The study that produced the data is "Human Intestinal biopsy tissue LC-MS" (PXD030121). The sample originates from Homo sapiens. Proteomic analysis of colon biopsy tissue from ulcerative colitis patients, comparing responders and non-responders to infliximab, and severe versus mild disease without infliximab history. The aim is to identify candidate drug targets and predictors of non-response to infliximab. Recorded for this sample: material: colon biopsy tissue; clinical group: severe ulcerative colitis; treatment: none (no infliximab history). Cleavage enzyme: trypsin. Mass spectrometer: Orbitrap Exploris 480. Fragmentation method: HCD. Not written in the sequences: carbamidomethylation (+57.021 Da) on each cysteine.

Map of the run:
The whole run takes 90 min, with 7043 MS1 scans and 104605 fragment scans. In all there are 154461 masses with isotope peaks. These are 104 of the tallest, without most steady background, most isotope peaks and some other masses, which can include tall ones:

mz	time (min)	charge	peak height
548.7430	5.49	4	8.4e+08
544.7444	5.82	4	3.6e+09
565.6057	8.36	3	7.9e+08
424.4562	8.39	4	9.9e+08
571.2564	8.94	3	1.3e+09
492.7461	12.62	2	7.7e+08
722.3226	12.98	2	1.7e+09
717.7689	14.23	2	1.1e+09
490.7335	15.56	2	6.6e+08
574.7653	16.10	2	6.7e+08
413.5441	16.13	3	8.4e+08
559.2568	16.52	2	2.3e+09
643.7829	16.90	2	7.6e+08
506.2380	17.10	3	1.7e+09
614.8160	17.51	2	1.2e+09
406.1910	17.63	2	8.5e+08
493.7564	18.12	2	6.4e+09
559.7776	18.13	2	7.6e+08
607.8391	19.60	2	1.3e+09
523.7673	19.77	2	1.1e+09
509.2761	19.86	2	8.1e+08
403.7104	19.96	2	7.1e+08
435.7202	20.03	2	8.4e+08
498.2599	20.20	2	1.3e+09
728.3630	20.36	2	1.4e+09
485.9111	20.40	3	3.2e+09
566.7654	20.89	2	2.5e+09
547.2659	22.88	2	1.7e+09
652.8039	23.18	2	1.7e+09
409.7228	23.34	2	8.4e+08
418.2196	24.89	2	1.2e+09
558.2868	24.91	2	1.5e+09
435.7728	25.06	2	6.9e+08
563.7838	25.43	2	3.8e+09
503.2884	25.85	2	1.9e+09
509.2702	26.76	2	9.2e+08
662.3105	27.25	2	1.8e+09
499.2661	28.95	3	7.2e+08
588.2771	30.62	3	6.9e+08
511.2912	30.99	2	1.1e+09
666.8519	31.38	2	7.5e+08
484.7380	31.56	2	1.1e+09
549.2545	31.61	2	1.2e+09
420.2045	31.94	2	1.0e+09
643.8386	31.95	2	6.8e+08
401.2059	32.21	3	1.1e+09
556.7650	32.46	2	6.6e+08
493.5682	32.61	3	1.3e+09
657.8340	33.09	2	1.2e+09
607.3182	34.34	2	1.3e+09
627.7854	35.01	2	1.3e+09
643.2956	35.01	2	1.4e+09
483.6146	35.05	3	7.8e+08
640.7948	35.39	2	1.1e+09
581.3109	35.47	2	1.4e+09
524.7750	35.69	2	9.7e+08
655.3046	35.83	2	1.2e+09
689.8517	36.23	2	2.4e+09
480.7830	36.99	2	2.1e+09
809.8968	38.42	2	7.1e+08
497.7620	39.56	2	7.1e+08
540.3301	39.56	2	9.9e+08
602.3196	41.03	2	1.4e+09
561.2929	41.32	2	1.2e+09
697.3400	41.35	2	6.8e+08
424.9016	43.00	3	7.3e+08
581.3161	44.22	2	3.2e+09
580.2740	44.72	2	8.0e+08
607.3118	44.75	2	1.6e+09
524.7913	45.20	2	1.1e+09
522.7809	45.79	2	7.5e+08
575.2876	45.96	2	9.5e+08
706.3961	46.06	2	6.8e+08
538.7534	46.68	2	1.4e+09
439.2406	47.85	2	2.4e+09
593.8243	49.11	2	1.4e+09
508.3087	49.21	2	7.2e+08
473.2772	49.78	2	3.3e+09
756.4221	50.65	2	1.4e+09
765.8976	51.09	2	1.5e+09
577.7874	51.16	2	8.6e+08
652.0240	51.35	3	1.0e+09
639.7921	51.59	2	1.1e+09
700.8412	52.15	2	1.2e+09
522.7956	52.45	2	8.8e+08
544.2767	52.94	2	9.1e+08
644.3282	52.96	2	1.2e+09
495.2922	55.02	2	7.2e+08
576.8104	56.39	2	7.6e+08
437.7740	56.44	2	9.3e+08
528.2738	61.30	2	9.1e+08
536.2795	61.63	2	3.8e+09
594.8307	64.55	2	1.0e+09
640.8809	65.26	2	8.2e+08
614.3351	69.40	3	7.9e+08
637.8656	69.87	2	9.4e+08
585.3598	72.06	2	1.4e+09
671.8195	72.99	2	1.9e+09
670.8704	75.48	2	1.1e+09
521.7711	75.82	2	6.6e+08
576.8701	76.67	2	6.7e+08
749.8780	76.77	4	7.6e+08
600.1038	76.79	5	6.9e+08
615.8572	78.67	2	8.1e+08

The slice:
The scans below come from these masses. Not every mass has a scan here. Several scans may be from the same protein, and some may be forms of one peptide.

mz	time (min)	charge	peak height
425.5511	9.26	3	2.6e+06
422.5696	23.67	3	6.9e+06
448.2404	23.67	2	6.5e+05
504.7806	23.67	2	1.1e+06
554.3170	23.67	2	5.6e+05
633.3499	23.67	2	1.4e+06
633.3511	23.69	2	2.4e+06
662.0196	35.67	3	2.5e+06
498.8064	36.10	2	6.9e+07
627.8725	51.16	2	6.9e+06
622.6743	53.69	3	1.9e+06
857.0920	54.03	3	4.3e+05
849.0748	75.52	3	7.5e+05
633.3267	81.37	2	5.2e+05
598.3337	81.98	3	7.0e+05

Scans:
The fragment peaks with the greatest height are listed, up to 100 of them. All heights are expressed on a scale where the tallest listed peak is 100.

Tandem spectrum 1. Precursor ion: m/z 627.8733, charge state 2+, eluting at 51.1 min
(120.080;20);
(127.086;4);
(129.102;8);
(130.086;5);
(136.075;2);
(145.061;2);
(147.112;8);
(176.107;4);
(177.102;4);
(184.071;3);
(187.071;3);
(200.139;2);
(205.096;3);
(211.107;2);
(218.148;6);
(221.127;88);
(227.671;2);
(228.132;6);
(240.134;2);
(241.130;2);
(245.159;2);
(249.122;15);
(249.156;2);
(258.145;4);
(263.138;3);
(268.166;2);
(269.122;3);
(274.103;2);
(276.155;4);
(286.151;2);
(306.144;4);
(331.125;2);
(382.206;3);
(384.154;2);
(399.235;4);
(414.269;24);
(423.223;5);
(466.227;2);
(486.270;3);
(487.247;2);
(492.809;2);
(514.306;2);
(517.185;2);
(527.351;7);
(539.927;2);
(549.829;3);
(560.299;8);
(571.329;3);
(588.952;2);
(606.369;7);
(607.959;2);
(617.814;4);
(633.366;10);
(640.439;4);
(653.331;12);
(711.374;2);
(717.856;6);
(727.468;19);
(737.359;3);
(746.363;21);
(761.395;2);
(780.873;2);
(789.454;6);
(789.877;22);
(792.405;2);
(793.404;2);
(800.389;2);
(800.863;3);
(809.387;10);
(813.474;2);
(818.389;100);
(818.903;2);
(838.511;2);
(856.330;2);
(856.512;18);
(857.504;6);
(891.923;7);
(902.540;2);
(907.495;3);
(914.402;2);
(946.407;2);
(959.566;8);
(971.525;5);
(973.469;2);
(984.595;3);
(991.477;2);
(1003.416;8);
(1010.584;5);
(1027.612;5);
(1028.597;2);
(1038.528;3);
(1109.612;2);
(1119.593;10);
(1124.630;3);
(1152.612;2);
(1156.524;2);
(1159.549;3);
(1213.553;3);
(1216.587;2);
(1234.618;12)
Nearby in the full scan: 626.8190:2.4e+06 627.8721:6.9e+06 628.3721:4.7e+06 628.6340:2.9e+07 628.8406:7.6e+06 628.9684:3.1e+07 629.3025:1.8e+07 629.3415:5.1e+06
What each peak is:
147.112,y1 +K
218.148,y2 +A
414.269,y4 +PV
527.351,y5 +L
640.439,y6 +L
727.468,y7 +S
856.512,y8 +E
1027.612,y9 +K[Carbamyl]
514.306,y9^2+
571.329,y10^2+ +N
228.132,b2 +IN
399.235,b3 +K[Carbamyl]
129.102,y1-18
130.086,y1-17
838.511,y8-18
1010.584,y9-17
1124.630,y10-17
211.107,b2-17
382.206,b3-17
711.374,b6-17
200.139,a2
Top candidate: INK[Carbamyl]ESLLPVAK
How sure: 90%
Could also be: nothing close
From: UTP--glucose-1-phosphate uridylyltransferase (UGP2, Q16851)

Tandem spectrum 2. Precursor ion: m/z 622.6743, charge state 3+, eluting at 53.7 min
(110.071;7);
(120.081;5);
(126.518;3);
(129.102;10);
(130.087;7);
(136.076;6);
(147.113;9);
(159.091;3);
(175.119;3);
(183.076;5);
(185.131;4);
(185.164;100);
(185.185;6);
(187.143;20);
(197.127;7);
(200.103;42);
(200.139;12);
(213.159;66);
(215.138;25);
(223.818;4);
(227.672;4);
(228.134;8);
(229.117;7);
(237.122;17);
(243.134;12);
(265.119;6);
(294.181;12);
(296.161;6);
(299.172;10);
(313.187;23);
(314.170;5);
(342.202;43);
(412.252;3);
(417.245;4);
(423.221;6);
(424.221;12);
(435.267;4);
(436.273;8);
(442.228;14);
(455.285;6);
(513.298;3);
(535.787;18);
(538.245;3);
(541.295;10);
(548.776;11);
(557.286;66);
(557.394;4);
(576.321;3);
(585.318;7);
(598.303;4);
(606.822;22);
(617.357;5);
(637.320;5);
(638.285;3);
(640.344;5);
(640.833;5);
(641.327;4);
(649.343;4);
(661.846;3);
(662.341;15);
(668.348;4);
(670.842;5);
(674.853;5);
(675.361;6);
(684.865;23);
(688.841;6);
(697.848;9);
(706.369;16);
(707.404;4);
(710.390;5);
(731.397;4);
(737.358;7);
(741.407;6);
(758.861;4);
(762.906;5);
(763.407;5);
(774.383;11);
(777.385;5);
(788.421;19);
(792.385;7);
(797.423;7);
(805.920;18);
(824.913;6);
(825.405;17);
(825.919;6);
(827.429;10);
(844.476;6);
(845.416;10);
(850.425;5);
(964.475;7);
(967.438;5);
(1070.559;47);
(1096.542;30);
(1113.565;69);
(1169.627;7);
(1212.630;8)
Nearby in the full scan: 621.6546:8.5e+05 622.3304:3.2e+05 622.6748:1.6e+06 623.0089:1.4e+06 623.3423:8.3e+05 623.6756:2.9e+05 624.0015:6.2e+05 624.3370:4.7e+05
What each peak is:
147.113,y1 +K
294.181,y2 +F
423.221,y3 +E
538.245,y4 +D
637.320,y5 +V
774.383,y6 +H
845.416,y7 +A
1113.565,y9 +PK[Carbamyl]
557.286,y9^2+
1212.630,y10 +V
606.822,y10^2+
670.842,y11^2+ +Q
706.369,y12^2+ +A
762.906,y13^2+ +I
827.429,y14^2+ +E
213.159,b2 +LV
342.202,b3 +E
455.285,b4 +I
129.102,y1-18
130.087,y1-17
1096.542,y9-17
548.776,y9-17^2+
598.303,y10-17^2+
661.846,y11-18^2+
662.341,y11-17^2+
697.848,y12-17^2+
185.164,a2
197.127,int. VP
200.103,int. AQ
200.139,int. QV-28
215.138,int. EI-28
228.134,int. QV
229.117,int. VE
243.134,int. EI
296.161,int. EIA-18
299.172,int. AQV
313.187,int. IAQ
314.170,int. EIA
412.252,int. IAQV
442.228,int. EIAQ
576.321,int. PK[Carbamyl]AHV
110.071,imm. H
120.081,imm. F
763.407,y13^2+ M+1
Top candidate: LVEIAQVPK[Carbamyl]AHVDEFK
How sure: 90%
Could also be: nothing close
From: UTP--glucose-1-phosphate uridylyltransferase (UGP2, Q16851)

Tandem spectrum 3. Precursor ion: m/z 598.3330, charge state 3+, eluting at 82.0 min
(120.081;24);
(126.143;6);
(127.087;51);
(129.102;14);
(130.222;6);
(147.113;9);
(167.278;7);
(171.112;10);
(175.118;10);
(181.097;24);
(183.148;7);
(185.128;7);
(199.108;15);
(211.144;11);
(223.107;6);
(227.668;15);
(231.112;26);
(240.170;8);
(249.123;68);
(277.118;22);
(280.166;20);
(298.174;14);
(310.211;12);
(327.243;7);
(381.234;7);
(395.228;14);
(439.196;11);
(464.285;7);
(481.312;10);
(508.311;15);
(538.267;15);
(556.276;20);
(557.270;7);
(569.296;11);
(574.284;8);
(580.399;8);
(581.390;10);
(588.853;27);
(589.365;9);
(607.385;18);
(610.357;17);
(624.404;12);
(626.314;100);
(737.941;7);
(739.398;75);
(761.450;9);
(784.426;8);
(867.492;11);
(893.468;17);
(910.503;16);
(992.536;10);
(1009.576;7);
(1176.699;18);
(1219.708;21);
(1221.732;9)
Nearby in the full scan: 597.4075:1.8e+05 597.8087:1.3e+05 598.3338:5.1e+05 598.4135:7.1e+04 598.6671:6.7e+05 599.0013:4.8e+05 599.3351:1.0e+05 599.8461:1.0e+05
What each peak is:
147.113,y1 +K
395.228,y3 +FT
569.296,y5 +SS
626.314,y6 +G
739.398,y7 +L
910.503,y8 +K[Carbamyl]
1009.576,y9 +V
1219.708,y11 +PL
610.357,y11^2+
277.118,b2 +EF
574.284,b5 +PTV
784.426,b7 +PL
129.102,y1-18
893.468,y8-17
992.536,y9-17
556.276,b5-18
249.123,a2
171.112,int. LG
181.097,int. PT-18
183.148,int. PL-28
199.108,int. PT
211.144,int. PL
280.166,int. PTV-18
298.174,int. PTV
310.211,int. VPL
481.312,int. PLVK[Carbamyl]
508.311,int. PTVPL
607.385,int. PTVPLV
120.081,imm. F
Top candidate: EFPTVPLVK[Carbamyl]LGSSFTK
How sure: 90%
Could also be: nothing close
From: UTP--glucose-1-phosphate uridylyltransferase (UGP2, Q16851)

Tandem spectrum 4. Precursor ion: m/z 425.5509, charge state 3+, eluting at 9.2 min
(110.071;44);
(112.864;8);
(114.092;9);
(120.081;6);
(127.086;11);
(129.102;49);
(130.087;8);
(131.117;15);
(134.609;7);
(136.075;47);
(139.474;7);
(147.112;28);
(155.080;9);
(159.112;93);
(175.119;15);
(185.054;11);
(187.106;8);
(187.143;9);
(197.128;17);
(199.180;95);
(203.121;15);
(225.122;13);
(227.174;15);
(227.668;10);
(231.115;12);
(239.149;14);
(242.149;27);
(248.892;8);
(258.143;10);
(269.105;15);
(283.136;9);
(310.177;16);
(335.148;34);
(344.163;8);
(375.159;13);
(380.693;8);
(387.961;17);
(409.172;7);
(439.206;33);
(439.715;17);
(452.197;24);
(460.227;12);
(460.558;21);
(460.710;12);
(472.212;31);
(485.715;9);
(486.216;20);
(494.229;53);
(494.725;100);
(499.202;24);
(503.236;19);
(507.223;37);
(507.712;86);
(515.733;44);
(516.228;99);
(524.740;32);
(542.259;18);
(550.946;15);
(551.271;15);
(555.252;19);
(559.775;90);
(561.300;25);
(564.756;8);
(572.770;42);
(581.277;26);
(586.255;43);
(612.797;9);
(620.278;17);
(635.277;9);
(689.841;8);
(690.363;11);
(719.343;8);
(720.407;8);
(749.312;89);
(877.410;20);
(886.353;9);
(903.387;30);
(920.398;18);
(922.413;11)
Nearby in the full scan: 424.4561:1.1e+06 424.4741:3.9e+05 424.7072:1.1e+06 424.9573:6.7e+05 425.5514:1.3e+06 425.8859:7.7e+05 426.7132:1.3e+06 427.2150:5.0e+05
What each peak is:
175.119,y1 +R
335.148,y2 +C
472.212,y3 +H
586.255,y4 +N
749.312,y5 +Y
375.159,y5^2+
460.710,y6^2+ +K[Carbamyl]
524.740,y7^2+ +Q
581.277,y8^2+ +L
227.174,b2 +IL
903.387,y6-17
452.197,y6-17^2+
516.228,y7-17^2+
572.770,y8-17^2+
542.259,b8-17^2+
199.180,a2
110.071,imm. H
136.075,imm. Y
Top candidate: ILQK[Carbamyl]YNHCR
How sure: 85%
Could also be: nothing close
From: UTP--glucose-1-phosphate uridylyltransferase (UGP2, Q16851)

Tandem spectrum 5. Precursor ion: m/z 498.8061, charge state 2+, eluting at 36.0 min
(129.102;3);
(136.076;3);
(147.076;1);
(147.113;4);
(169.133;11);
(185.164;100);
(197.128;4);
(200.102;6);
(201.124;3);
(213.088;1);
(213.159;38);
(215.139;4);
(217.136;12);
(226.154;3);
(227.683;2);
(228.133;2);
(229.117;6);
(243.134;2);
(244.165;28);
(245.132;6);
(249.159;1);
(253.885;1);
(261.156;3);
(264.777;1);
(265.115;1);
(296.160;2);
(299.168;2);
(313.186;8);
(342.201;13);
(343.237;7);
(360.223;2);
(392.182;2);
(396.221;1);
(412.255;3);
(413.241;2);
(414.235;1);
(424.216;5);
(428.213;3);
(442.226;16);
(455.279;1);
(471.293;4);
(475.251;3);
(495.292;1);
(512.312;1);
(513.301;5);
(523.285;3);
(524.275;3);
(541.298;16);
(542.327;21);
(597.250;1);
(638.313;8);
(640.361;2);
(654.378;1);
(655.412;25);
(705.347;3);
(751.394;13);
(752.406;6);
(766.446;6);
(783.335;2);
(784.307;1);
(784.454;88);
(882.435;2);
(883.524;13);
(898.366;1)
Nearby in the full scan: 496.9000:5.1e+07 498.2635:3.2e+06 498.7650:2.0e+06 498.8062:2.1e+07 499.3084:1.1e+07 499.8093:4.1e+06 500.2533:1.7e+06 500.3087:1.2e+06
Compared with scan 2, this peptide measures about 869.40 Da lighter. The peaks in common include scan 2's b2, b3 and y1. Shifted by that mass: scan 2's y9 to 244.165 (y2 here).
What each peak is:
147.113,y1 +K
244.165,y2 +P
343.237,y3 +V
471.293,y4 +Q
542.327,y5 +A
655.412,y6 +I
784.454,y7 +E
883.524,y8 +V
213.159,b2 +LV
342.201,b3 +E
654.378,b6 +IAQ
129.102,y1-18
226.154,y2-18
766.446,y7-18
185.164,a2
169.133,int. VP-28
197.128,int. VP
200.102,int. AQ
201.124,int. VE-28
215.139,int. EI-28
228.133,int. QV
229.117,int. VE
243.134,int. EI
299.168,int. AQV
313.186,int. IAQ
396.221,int. AQVP
412.255,int. IAQV
413.241,int. VEIA
442.226,int. EIAQ
Top candidate: LVEIAQVPK
How sure: 99%
Could also be: nothing close
From: UTP--glucose-1-phosphate uridylyltransferase (UGP2, Q16851)

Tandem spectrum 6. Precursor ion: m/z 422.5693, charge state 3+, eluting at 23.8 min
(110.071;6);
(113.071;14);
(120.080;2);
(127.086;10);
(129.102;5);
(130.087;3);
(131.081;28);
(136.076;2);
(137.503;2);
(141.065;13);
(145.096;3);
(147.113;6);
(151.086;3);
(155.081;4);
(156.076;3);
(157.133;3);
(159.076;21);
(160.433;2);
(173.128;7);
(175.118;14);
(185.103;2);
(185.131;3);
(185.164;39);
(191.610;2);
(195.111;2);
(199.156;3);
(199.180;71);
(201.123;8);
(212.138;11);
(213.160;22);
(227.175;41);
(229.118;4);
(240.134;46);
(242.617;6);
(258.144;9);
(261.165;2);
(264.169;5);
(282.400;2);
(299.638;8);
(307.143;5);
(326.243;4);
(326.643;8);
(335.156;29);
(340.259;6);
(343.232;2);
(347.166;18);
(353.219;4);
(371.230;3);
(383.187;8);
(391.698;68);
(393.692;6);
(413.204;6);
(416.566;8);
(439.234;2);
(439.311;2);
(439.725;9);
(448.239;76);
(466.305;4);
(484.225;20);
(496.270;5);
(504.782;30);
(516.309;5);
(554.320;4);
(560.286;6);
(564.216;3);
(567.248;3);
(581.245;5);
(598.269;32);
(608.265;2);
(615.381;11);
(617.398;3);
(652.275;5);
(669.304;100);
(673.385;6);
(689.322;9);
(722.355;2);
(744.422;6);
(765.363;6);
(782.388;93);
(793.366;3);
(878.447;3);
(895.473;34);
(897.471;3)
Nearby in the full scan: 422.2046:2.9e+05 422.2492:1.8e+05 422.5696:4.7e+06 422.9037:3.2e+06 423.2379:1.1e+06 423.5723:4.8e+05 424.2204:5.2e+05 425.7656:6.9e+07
What each peak is:
175.118,y1 +R
347.166,y3 +GD
484.225,y4 +H
242.617,y4^2+
598.269,y5 +N
299.638,y5^2+
669.304,y6 +A
335.156,y6^2+
782.388,y7 +I
391.698,y7^2+
895.473,y8 +I
448.239,y8^2+
504.782,y9^2+ +I
554.320,y10^2+ +V
159.076,b2 +GT
258.144,b3 +V
371.230,b4 +I
581.245,y5-17
652.275,y6-17
326.643,y6-17^2+
765.363,y7-17
383.187,y7-17^2+
878.447,y8-17
439.234,y8-18^2+
439.725,y8-17^2+
496.270,y9-17^2+
141.065,b2-18
240.134,b3-18
353.219,b4-18
466.305,b5-18
131.081,a2
343.232,a4
416.566,p-18^3+
173.128,int. TV-28
185.164,int. VI-28
199.180,int. II-28
201.123,int. TV
213.160,int. VI
227.175,int. II
326.243,int. VII
340.259,int. III
110.071,imm. H
Top candidate: GTVIIIANHGDR
How sure: 99%
Could also be: nothing close
From: UTP--glucose-1-phosphate uridylyltransferase (UGP2, Q16851)

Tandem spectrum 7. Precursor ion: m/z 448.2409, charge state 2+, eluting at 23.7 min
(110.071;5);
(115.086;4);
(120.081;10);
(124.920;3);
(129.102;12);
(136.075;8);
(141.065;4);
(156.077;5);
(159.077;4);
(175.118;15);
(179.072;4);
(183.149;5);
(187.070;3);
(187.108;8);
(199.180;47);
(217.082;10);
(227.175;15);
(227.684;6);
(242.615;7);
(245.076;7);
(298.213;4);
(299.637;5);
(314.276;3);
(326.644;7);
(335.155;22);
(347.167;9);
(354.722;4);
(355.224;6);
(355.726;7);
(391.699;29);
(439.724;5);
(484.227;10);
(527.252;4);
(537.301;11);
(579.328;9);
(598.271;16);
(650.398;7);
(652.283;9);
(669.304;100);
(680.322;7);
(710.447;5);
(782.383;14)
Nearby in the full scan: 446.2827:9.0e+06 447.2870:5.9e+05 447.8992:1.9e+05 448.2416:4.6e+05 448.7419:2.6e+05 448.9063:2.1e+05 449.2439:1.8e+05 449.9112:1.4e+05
Relative to scan 6, this peptide measures about 370.22 Da lighter. The two peak together, so the shorter may have broken off the longer in the ion source. The peaks in common include scan 6's y4, y4^2+, y5, y5^2+, y6, y6^2+, y7 and y7^2+.
What each peak is:
175.118,y1 +R
347.167,y3 +GD
484.227,y4 +H
242.615,y4^2+
598.271,y5 +N
299.637,y5^2+
669.304,y6 +A
335.155,y6^2+
782.383,y7 +I
391.699,y7^2+
227.175,b2 +II
298.213,b3 +A
652.283,y6-17
326.644,y6-17^2+
199.180,a2
439.724,p-17^2+
110.071,imm. H
Top candidate: IIANHGDR
How sure: 99%
Could also be: nothing close
From: UTP--glucose-1-phosphate uridylyltransferase (UGP2, Q16851)

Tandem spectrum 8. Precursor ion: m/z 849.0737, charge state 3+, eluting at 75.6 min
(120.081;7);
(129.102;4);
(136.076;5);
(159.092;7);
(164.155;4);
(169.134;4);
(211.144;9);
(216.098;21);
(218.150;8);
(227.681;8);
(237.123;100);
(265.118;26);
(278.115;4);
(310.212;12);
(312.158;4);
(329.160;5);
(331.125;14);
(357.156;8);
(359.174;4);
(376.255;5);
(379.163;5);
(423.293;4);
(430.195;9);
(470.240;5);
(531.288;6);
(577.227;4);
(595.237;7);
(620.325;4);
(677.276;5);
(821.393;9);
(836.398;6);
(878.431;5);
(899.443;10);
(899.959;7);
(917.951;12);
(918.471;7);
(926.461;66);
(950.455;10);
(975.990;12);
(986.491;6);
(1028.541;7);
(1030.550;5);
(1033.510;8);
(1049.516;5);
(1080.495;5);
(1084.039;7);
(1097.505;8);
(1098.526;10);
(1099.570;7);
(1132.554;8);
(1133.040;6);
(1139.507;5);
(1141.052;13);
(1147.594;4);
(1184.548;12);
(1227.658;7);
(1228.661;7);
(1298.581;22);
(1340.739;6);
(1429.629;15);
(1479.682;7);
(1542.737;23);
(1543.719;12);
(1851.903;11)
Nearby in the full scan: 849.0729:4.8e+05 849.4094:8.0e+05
What each peak is:
376.255,y3 +TKK
620.325,y5 +ED
836.398,y7 +TD
950.455,y8 +N
1097.505,y9 +F
1184.548,y10 +S
1298.581,y11 +N
1429.629,y12 +M
1542.737,y13 +L
821.393,y14^2+ +V
1851.903,y16 +PL
926.461,y16^2+
975.990,y17^2+ +V
1033.510,y18^2+ +D
1084.039,y19^2+ +T
1141.052,y20^2+ +N
265.118,b2 +TY
379.163,b3 +N
595.237,b5 +TD
129.102,y1-18
359.174,y6-18^2+
1080.495,y9-17
917.951,y16-17^2+
1132.554,y20-17^2+
577.227,b5-18
677.276,b6-17
986.491,b9-17
1099.570,b10-17
237.123,a2
211.144,int. PL
216.098,int. NT
278.115,int. YN
310.212,int. VPL
312.158,int. DVP
331.125,int. NTD
423.293,int. PLVL
430.195,int. NTDV
120.081,imm. F
136.076,imm. Y
Top candidate: TYNTDVPLVLMNSFNTDEDTKK
How sure: 99%
Could also be: nothing close
From: UTP--glucose-1-phosphate uridylyltransferase (UGP2, Q16851)

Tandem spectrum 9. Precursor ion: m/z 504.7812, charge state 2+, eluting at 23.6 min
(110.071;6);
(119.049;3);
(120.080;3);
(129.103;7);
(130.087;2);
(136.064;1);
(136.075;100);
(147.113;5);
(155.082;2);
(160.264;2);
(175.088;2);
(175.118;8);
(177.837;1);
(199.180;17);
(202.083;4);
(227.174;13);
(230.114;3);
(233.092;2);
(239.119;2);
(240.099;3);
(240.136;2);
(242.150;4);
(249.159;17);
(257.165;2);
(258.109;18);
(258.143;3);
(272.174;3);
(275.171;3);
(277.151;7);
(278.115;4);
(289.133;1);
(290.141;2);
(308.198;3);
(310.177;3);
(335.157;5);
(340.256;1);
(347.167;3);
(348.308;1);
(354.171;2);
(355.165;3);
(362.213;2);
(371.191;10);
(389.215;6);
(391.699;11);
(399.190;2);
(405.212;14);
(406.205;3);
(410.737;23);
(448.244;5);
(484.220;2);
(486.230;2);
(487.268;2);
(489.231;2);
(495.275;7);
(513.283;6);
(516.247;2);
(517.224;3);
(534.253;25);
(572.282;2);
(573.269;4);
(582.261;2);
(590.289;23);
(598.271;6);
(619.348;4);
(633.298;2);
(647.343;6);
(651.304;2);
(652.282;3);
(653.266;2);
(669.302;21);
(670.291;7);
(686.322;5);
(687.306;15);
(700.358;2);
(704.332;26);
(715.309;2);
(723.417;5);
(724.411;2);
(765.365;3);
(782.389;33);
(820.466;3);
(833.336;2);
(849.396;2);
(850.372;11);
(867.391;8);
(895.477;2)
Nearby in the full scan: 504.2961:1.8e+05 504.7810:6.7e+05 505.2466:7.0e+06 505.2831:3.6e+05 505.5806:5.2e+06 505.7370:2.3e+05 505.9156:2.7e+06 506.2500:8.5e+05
Against scan 7, this peptide measures about 113.08 Da heavier. The two peak together, so the shorter may have broken off the longer in the ion source. Shared peaks include that scan's y1, y3, y4, y5, y6, y6^2+, y7 and y7^2+.
What each peak is:
175.118,y1 +R
290.141,y2 +D
347.167,y3 +G
484.220,y4 +H
598.271,y5 +N
669.302,y6 +A
335.157,y6^2+
782.389,y7 +I
391.699,y7^2+
895.477,y8 +I
448.244,y8^2+
227.174,b2 +II
340.256,b3 +I
651.304,y6-18
652.282,y6-17
765.365,y7-17
199.180,a2
110.071,imm. H
Top candidate: IIIANHGDR
How sure: 99%
Could also be: nothing close
From: UTP--glucose-1-phosphate uridylyltransferase (UGP2, Q16851)

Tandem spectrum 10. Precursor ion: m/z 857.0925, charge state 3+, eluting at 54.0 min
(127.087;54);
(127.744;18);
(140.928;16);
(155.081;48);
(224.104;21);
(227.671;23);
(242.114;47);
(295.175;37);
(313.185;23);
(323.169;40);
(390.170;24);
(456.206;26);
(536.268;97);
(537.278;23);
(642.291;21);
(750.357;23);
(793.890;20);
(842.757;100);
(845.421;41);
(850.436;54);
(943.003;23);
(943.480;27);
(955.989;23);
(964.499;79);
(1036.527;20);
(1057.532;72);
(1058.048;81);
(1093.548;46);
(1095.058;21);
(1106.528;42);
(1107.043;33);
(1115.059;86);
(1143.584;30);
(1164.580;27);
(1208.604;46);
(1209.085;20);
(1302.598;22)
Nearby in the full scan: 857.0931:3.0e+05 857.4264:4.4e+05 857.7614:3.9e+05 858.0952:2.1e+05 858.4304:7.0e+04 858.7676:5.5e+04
What each peak is:
536.268,y4
1302.598,y11
793.890,y13^2+ +QR
850.436,y14^2+ +I
964.499,y16^2+ +GK[Carbamyl]
1057.532,y17^2+ +W
1115.059,y18^2+ +D
1164.580,y19^2+ +V
155.081,b2 +GP
242.114,b3 +S
456.206,b5 +VD
642.291,b6 +W
955.989,y16-17^2+
1106.528,y18-17^2+
224.104,b3-18
323.169,b4-18
1093.548,b10-18
127.087,a2
Top candidate: GPSVDWGK[Carbamyl]IQRPPEDSIQPYEK
How sure: 40%
Could also be: nothing close
From: UTP--glucose-1-phosphate uridylyltransferase (UGP2, Q16851), if the peptide is right

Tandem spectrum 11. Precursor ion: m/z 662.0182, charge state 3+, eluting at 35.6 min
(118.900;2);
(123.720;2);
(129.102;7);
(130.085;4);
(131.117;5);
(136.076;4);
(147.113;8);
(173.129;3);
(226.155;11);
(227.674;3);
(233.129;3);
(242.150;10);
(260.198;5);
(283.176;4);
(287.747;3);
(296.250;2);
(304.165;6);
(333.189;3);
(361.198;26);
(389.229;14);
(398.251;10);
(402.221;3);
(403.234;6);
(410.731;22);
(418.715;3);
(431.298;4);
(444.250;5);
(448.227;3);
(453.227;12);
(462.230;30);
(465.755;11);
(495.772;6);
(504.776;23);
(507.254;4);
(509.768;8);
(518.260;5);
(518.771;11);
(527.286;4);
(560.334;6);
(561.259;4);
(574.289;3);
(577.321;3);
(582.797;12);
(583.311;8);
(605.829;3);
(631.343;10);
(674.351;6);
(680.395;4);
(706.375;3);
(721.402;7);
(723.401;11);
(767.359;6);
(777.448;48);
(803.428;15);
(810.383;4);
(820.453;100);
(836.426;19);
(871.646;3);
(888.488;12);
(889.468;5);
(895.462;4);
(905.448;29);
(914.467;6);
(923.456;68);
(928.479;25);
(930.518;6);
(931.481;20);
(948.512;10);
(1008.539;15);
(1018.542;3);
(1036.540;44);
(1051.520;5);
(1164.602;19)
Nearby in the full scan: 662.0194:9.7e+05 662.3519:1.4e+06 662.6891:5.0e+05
What each peak is:
147.113,y1 +K
260.198,y2 +I
431.298,y3 +K[Carbamyl]
560.334,y4 +E
723.401,y5 +Y
820.453,y6 +P
410.731,y6^2+
948.512,y7 +Q
242.150,b2 +IQ
398.251,b3 +R
721.402,b6 +PPE
361.198,b6^2+
836.426,b7 +D
418.715,b7^2+
923.456,b8 +S
462.230,b8^2+
1036.540,b9 +I
518.771,b9^2+
1164.602,b10 +Q
582.797,b10^2+
129.102,y1-18
130.085,y1-17
706.375,y5-17
803.428,y6-17
402.221,y6-17^2+
930.518,y7-18
931.481,y7-17
465.755,y7-18^2+
905.448,b8-18
453.227,b8-18^2+
1018.542,b9-18
509.768,b9-18^2+
574.289,b10-17^2+
895.462,a8
1008.539,a9
674.351,int. PYEK[Carbamyl]I
136.076,imm. Y
Top candidate: IQRPPEDSIQPYEK[Carbamyl]IK
How sure: 90%
Could also be: nothing close
From: UTP--glucose-1-phosphate uridylyltransferase (UGP2, Q16851)

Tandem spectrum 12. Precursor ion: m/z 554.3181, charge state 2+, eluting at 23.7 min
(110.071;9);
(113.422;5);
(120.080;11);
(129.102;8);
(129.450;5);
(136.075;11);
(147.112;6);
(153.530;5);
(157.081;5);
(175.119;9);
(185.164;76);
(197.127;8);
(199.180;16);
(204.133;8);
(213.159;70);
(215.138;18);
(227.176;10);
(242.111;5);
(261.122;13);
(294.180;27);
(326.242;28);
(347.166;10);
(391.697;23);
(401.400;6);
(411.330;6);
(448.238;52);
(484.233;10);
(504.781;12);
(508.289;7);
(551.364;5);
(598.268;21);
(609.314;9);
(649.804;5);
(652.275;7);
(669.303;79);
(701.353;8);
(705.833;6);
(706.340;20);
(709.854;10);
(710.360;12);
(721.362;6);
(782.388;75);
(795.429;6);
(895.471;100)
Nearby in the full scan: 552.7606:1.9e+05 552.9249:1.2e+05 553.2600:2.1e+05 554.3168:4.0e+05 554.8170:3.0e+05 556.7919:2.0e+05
Compared with scan 9, this peptide measures about 99.07 Da heavier. The two peak together, so the shorter may have broken off the longer in the ion source. Recurring here: that scan's y1, y3, y5, y6, y7, y7^2+, y8 and y8^2+. Shifted by that mass: that scan's b2 to 326.242 (b3 here).
What each peak is:
175.119,y1 +R
347.166,y3 +GD
598.268,y5 +NH
669.303,y6 +A
782.388,y7 +I
391.697,y7^2+
895.471,y8 +I
448.238,y8^2+
504.781,y9^2+ +I
213.159,b2 +VI
326.242,b3 +I
652.275,y6-17
185.164,a2
199.180,int. II-28
227.176,int. II
110.071,imm. H
Top candidate: VIIIANHGDR
How sure: 99%
Could also be: nothing close
From: UTP--glucose-1-phosphate uridylyltransferase (UGP2, Q16851)

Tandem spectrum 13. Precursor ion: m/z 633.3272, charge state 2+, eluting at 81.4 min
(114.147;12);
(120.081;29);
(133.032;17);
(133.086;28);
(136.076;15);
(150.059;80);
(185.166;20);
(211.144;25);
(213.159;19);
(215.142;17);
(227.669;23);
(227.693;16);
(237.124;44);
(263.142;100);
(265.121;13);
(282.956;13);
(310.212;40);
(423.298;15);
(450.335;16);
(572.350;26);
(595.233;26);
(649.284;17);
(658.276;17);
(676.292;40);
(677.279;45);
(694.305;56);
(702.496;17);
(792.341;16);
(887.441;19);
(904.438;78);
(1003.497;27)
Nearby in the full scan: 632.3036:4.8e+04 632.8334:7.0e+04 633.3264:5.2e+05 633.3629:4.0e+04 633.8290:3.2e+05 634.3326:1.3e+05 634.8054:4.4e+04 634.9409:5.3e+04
Relative to scan 8, this peptide measures about 1279.56 Da lighter. The peaks in common include that scan's b2 and b5. Shifted by that mass: that scan's y16 to 572.350 (y5 here).
What each peak is:
150.059,y1 +M
263.142,y2 +L
572.350,y5 +PLV
265.121,b2 +TY
595.233,b5 +NTD
694.305,b6 +V
904.438,b8 +PL
1003.497,b9 +V
676.292,b6-18
677.279,b6-17
237.124,a2
185.166,int. LV-28
211.144,int. PL
213.159,int. LV
310.212,int. VPL
423.298,int. PLVL
136.076,imm. Y
Top candidate: TYNTDVPLVLM
How sure: 99%
Could also be: nothing close
From: UTP--glucose-1-phosphate uridylyltransferase (UGP2, Q16851)

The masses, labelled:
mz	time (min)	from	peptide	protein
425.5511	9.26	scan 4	ILQK[Carbamyl]YNHCR	UGP2
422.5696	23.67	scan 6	GTVIIIANHGDR	UGP2
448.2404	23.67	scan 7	IIANHGDR	UGP2
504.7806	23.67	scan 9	IIIANHGDR	UGP2
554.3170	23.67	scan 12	VIIIANHGDR	UGP2
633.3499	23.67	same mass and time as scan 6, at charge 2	GTVIIIANHGDR	UGP2
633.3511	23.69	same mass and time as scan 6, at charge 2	GTVIIIANHGDR	UGP2
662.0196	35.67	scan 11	IQRPPEDSIQPYEK[Carbamyl]IK	UGP2
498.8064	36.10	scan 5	LVEIAQVPK	UGP2
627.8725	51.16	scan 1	INK[Carbamyl]ESLLPVAK	UGP2
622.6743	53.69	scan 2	LVEIAQVPK[Carbamyl]AHVDEFK	UGP2
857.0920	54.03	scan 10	GPSVDWGK[Carbamyl]IQRPPEDSIQPYEK (only a guess)	UGP2, if the peptide is right
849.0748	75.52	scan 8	TYNTDVPLVLMNSFNTDEDTKK	UGP2
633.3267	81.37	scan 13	TYNTDVPLVLM	UGP2
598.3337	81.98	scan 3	EFPTVPLVK[Carbamyl]LGSSFTK	UGP2

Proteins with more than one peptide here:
- Scans 1, 2, 3, 4, 5, 6, 7, 8, 9, 11, 12 and 13: 12 peptides of UTP--glucose-1-phosphate uridylyltransferase (UGP2, Q16851). These scans cover residues 78-93, 152-182, 196-206, 304-319, 423-438 and 474-485 of its 508 residues. Scan 10 may belong here too.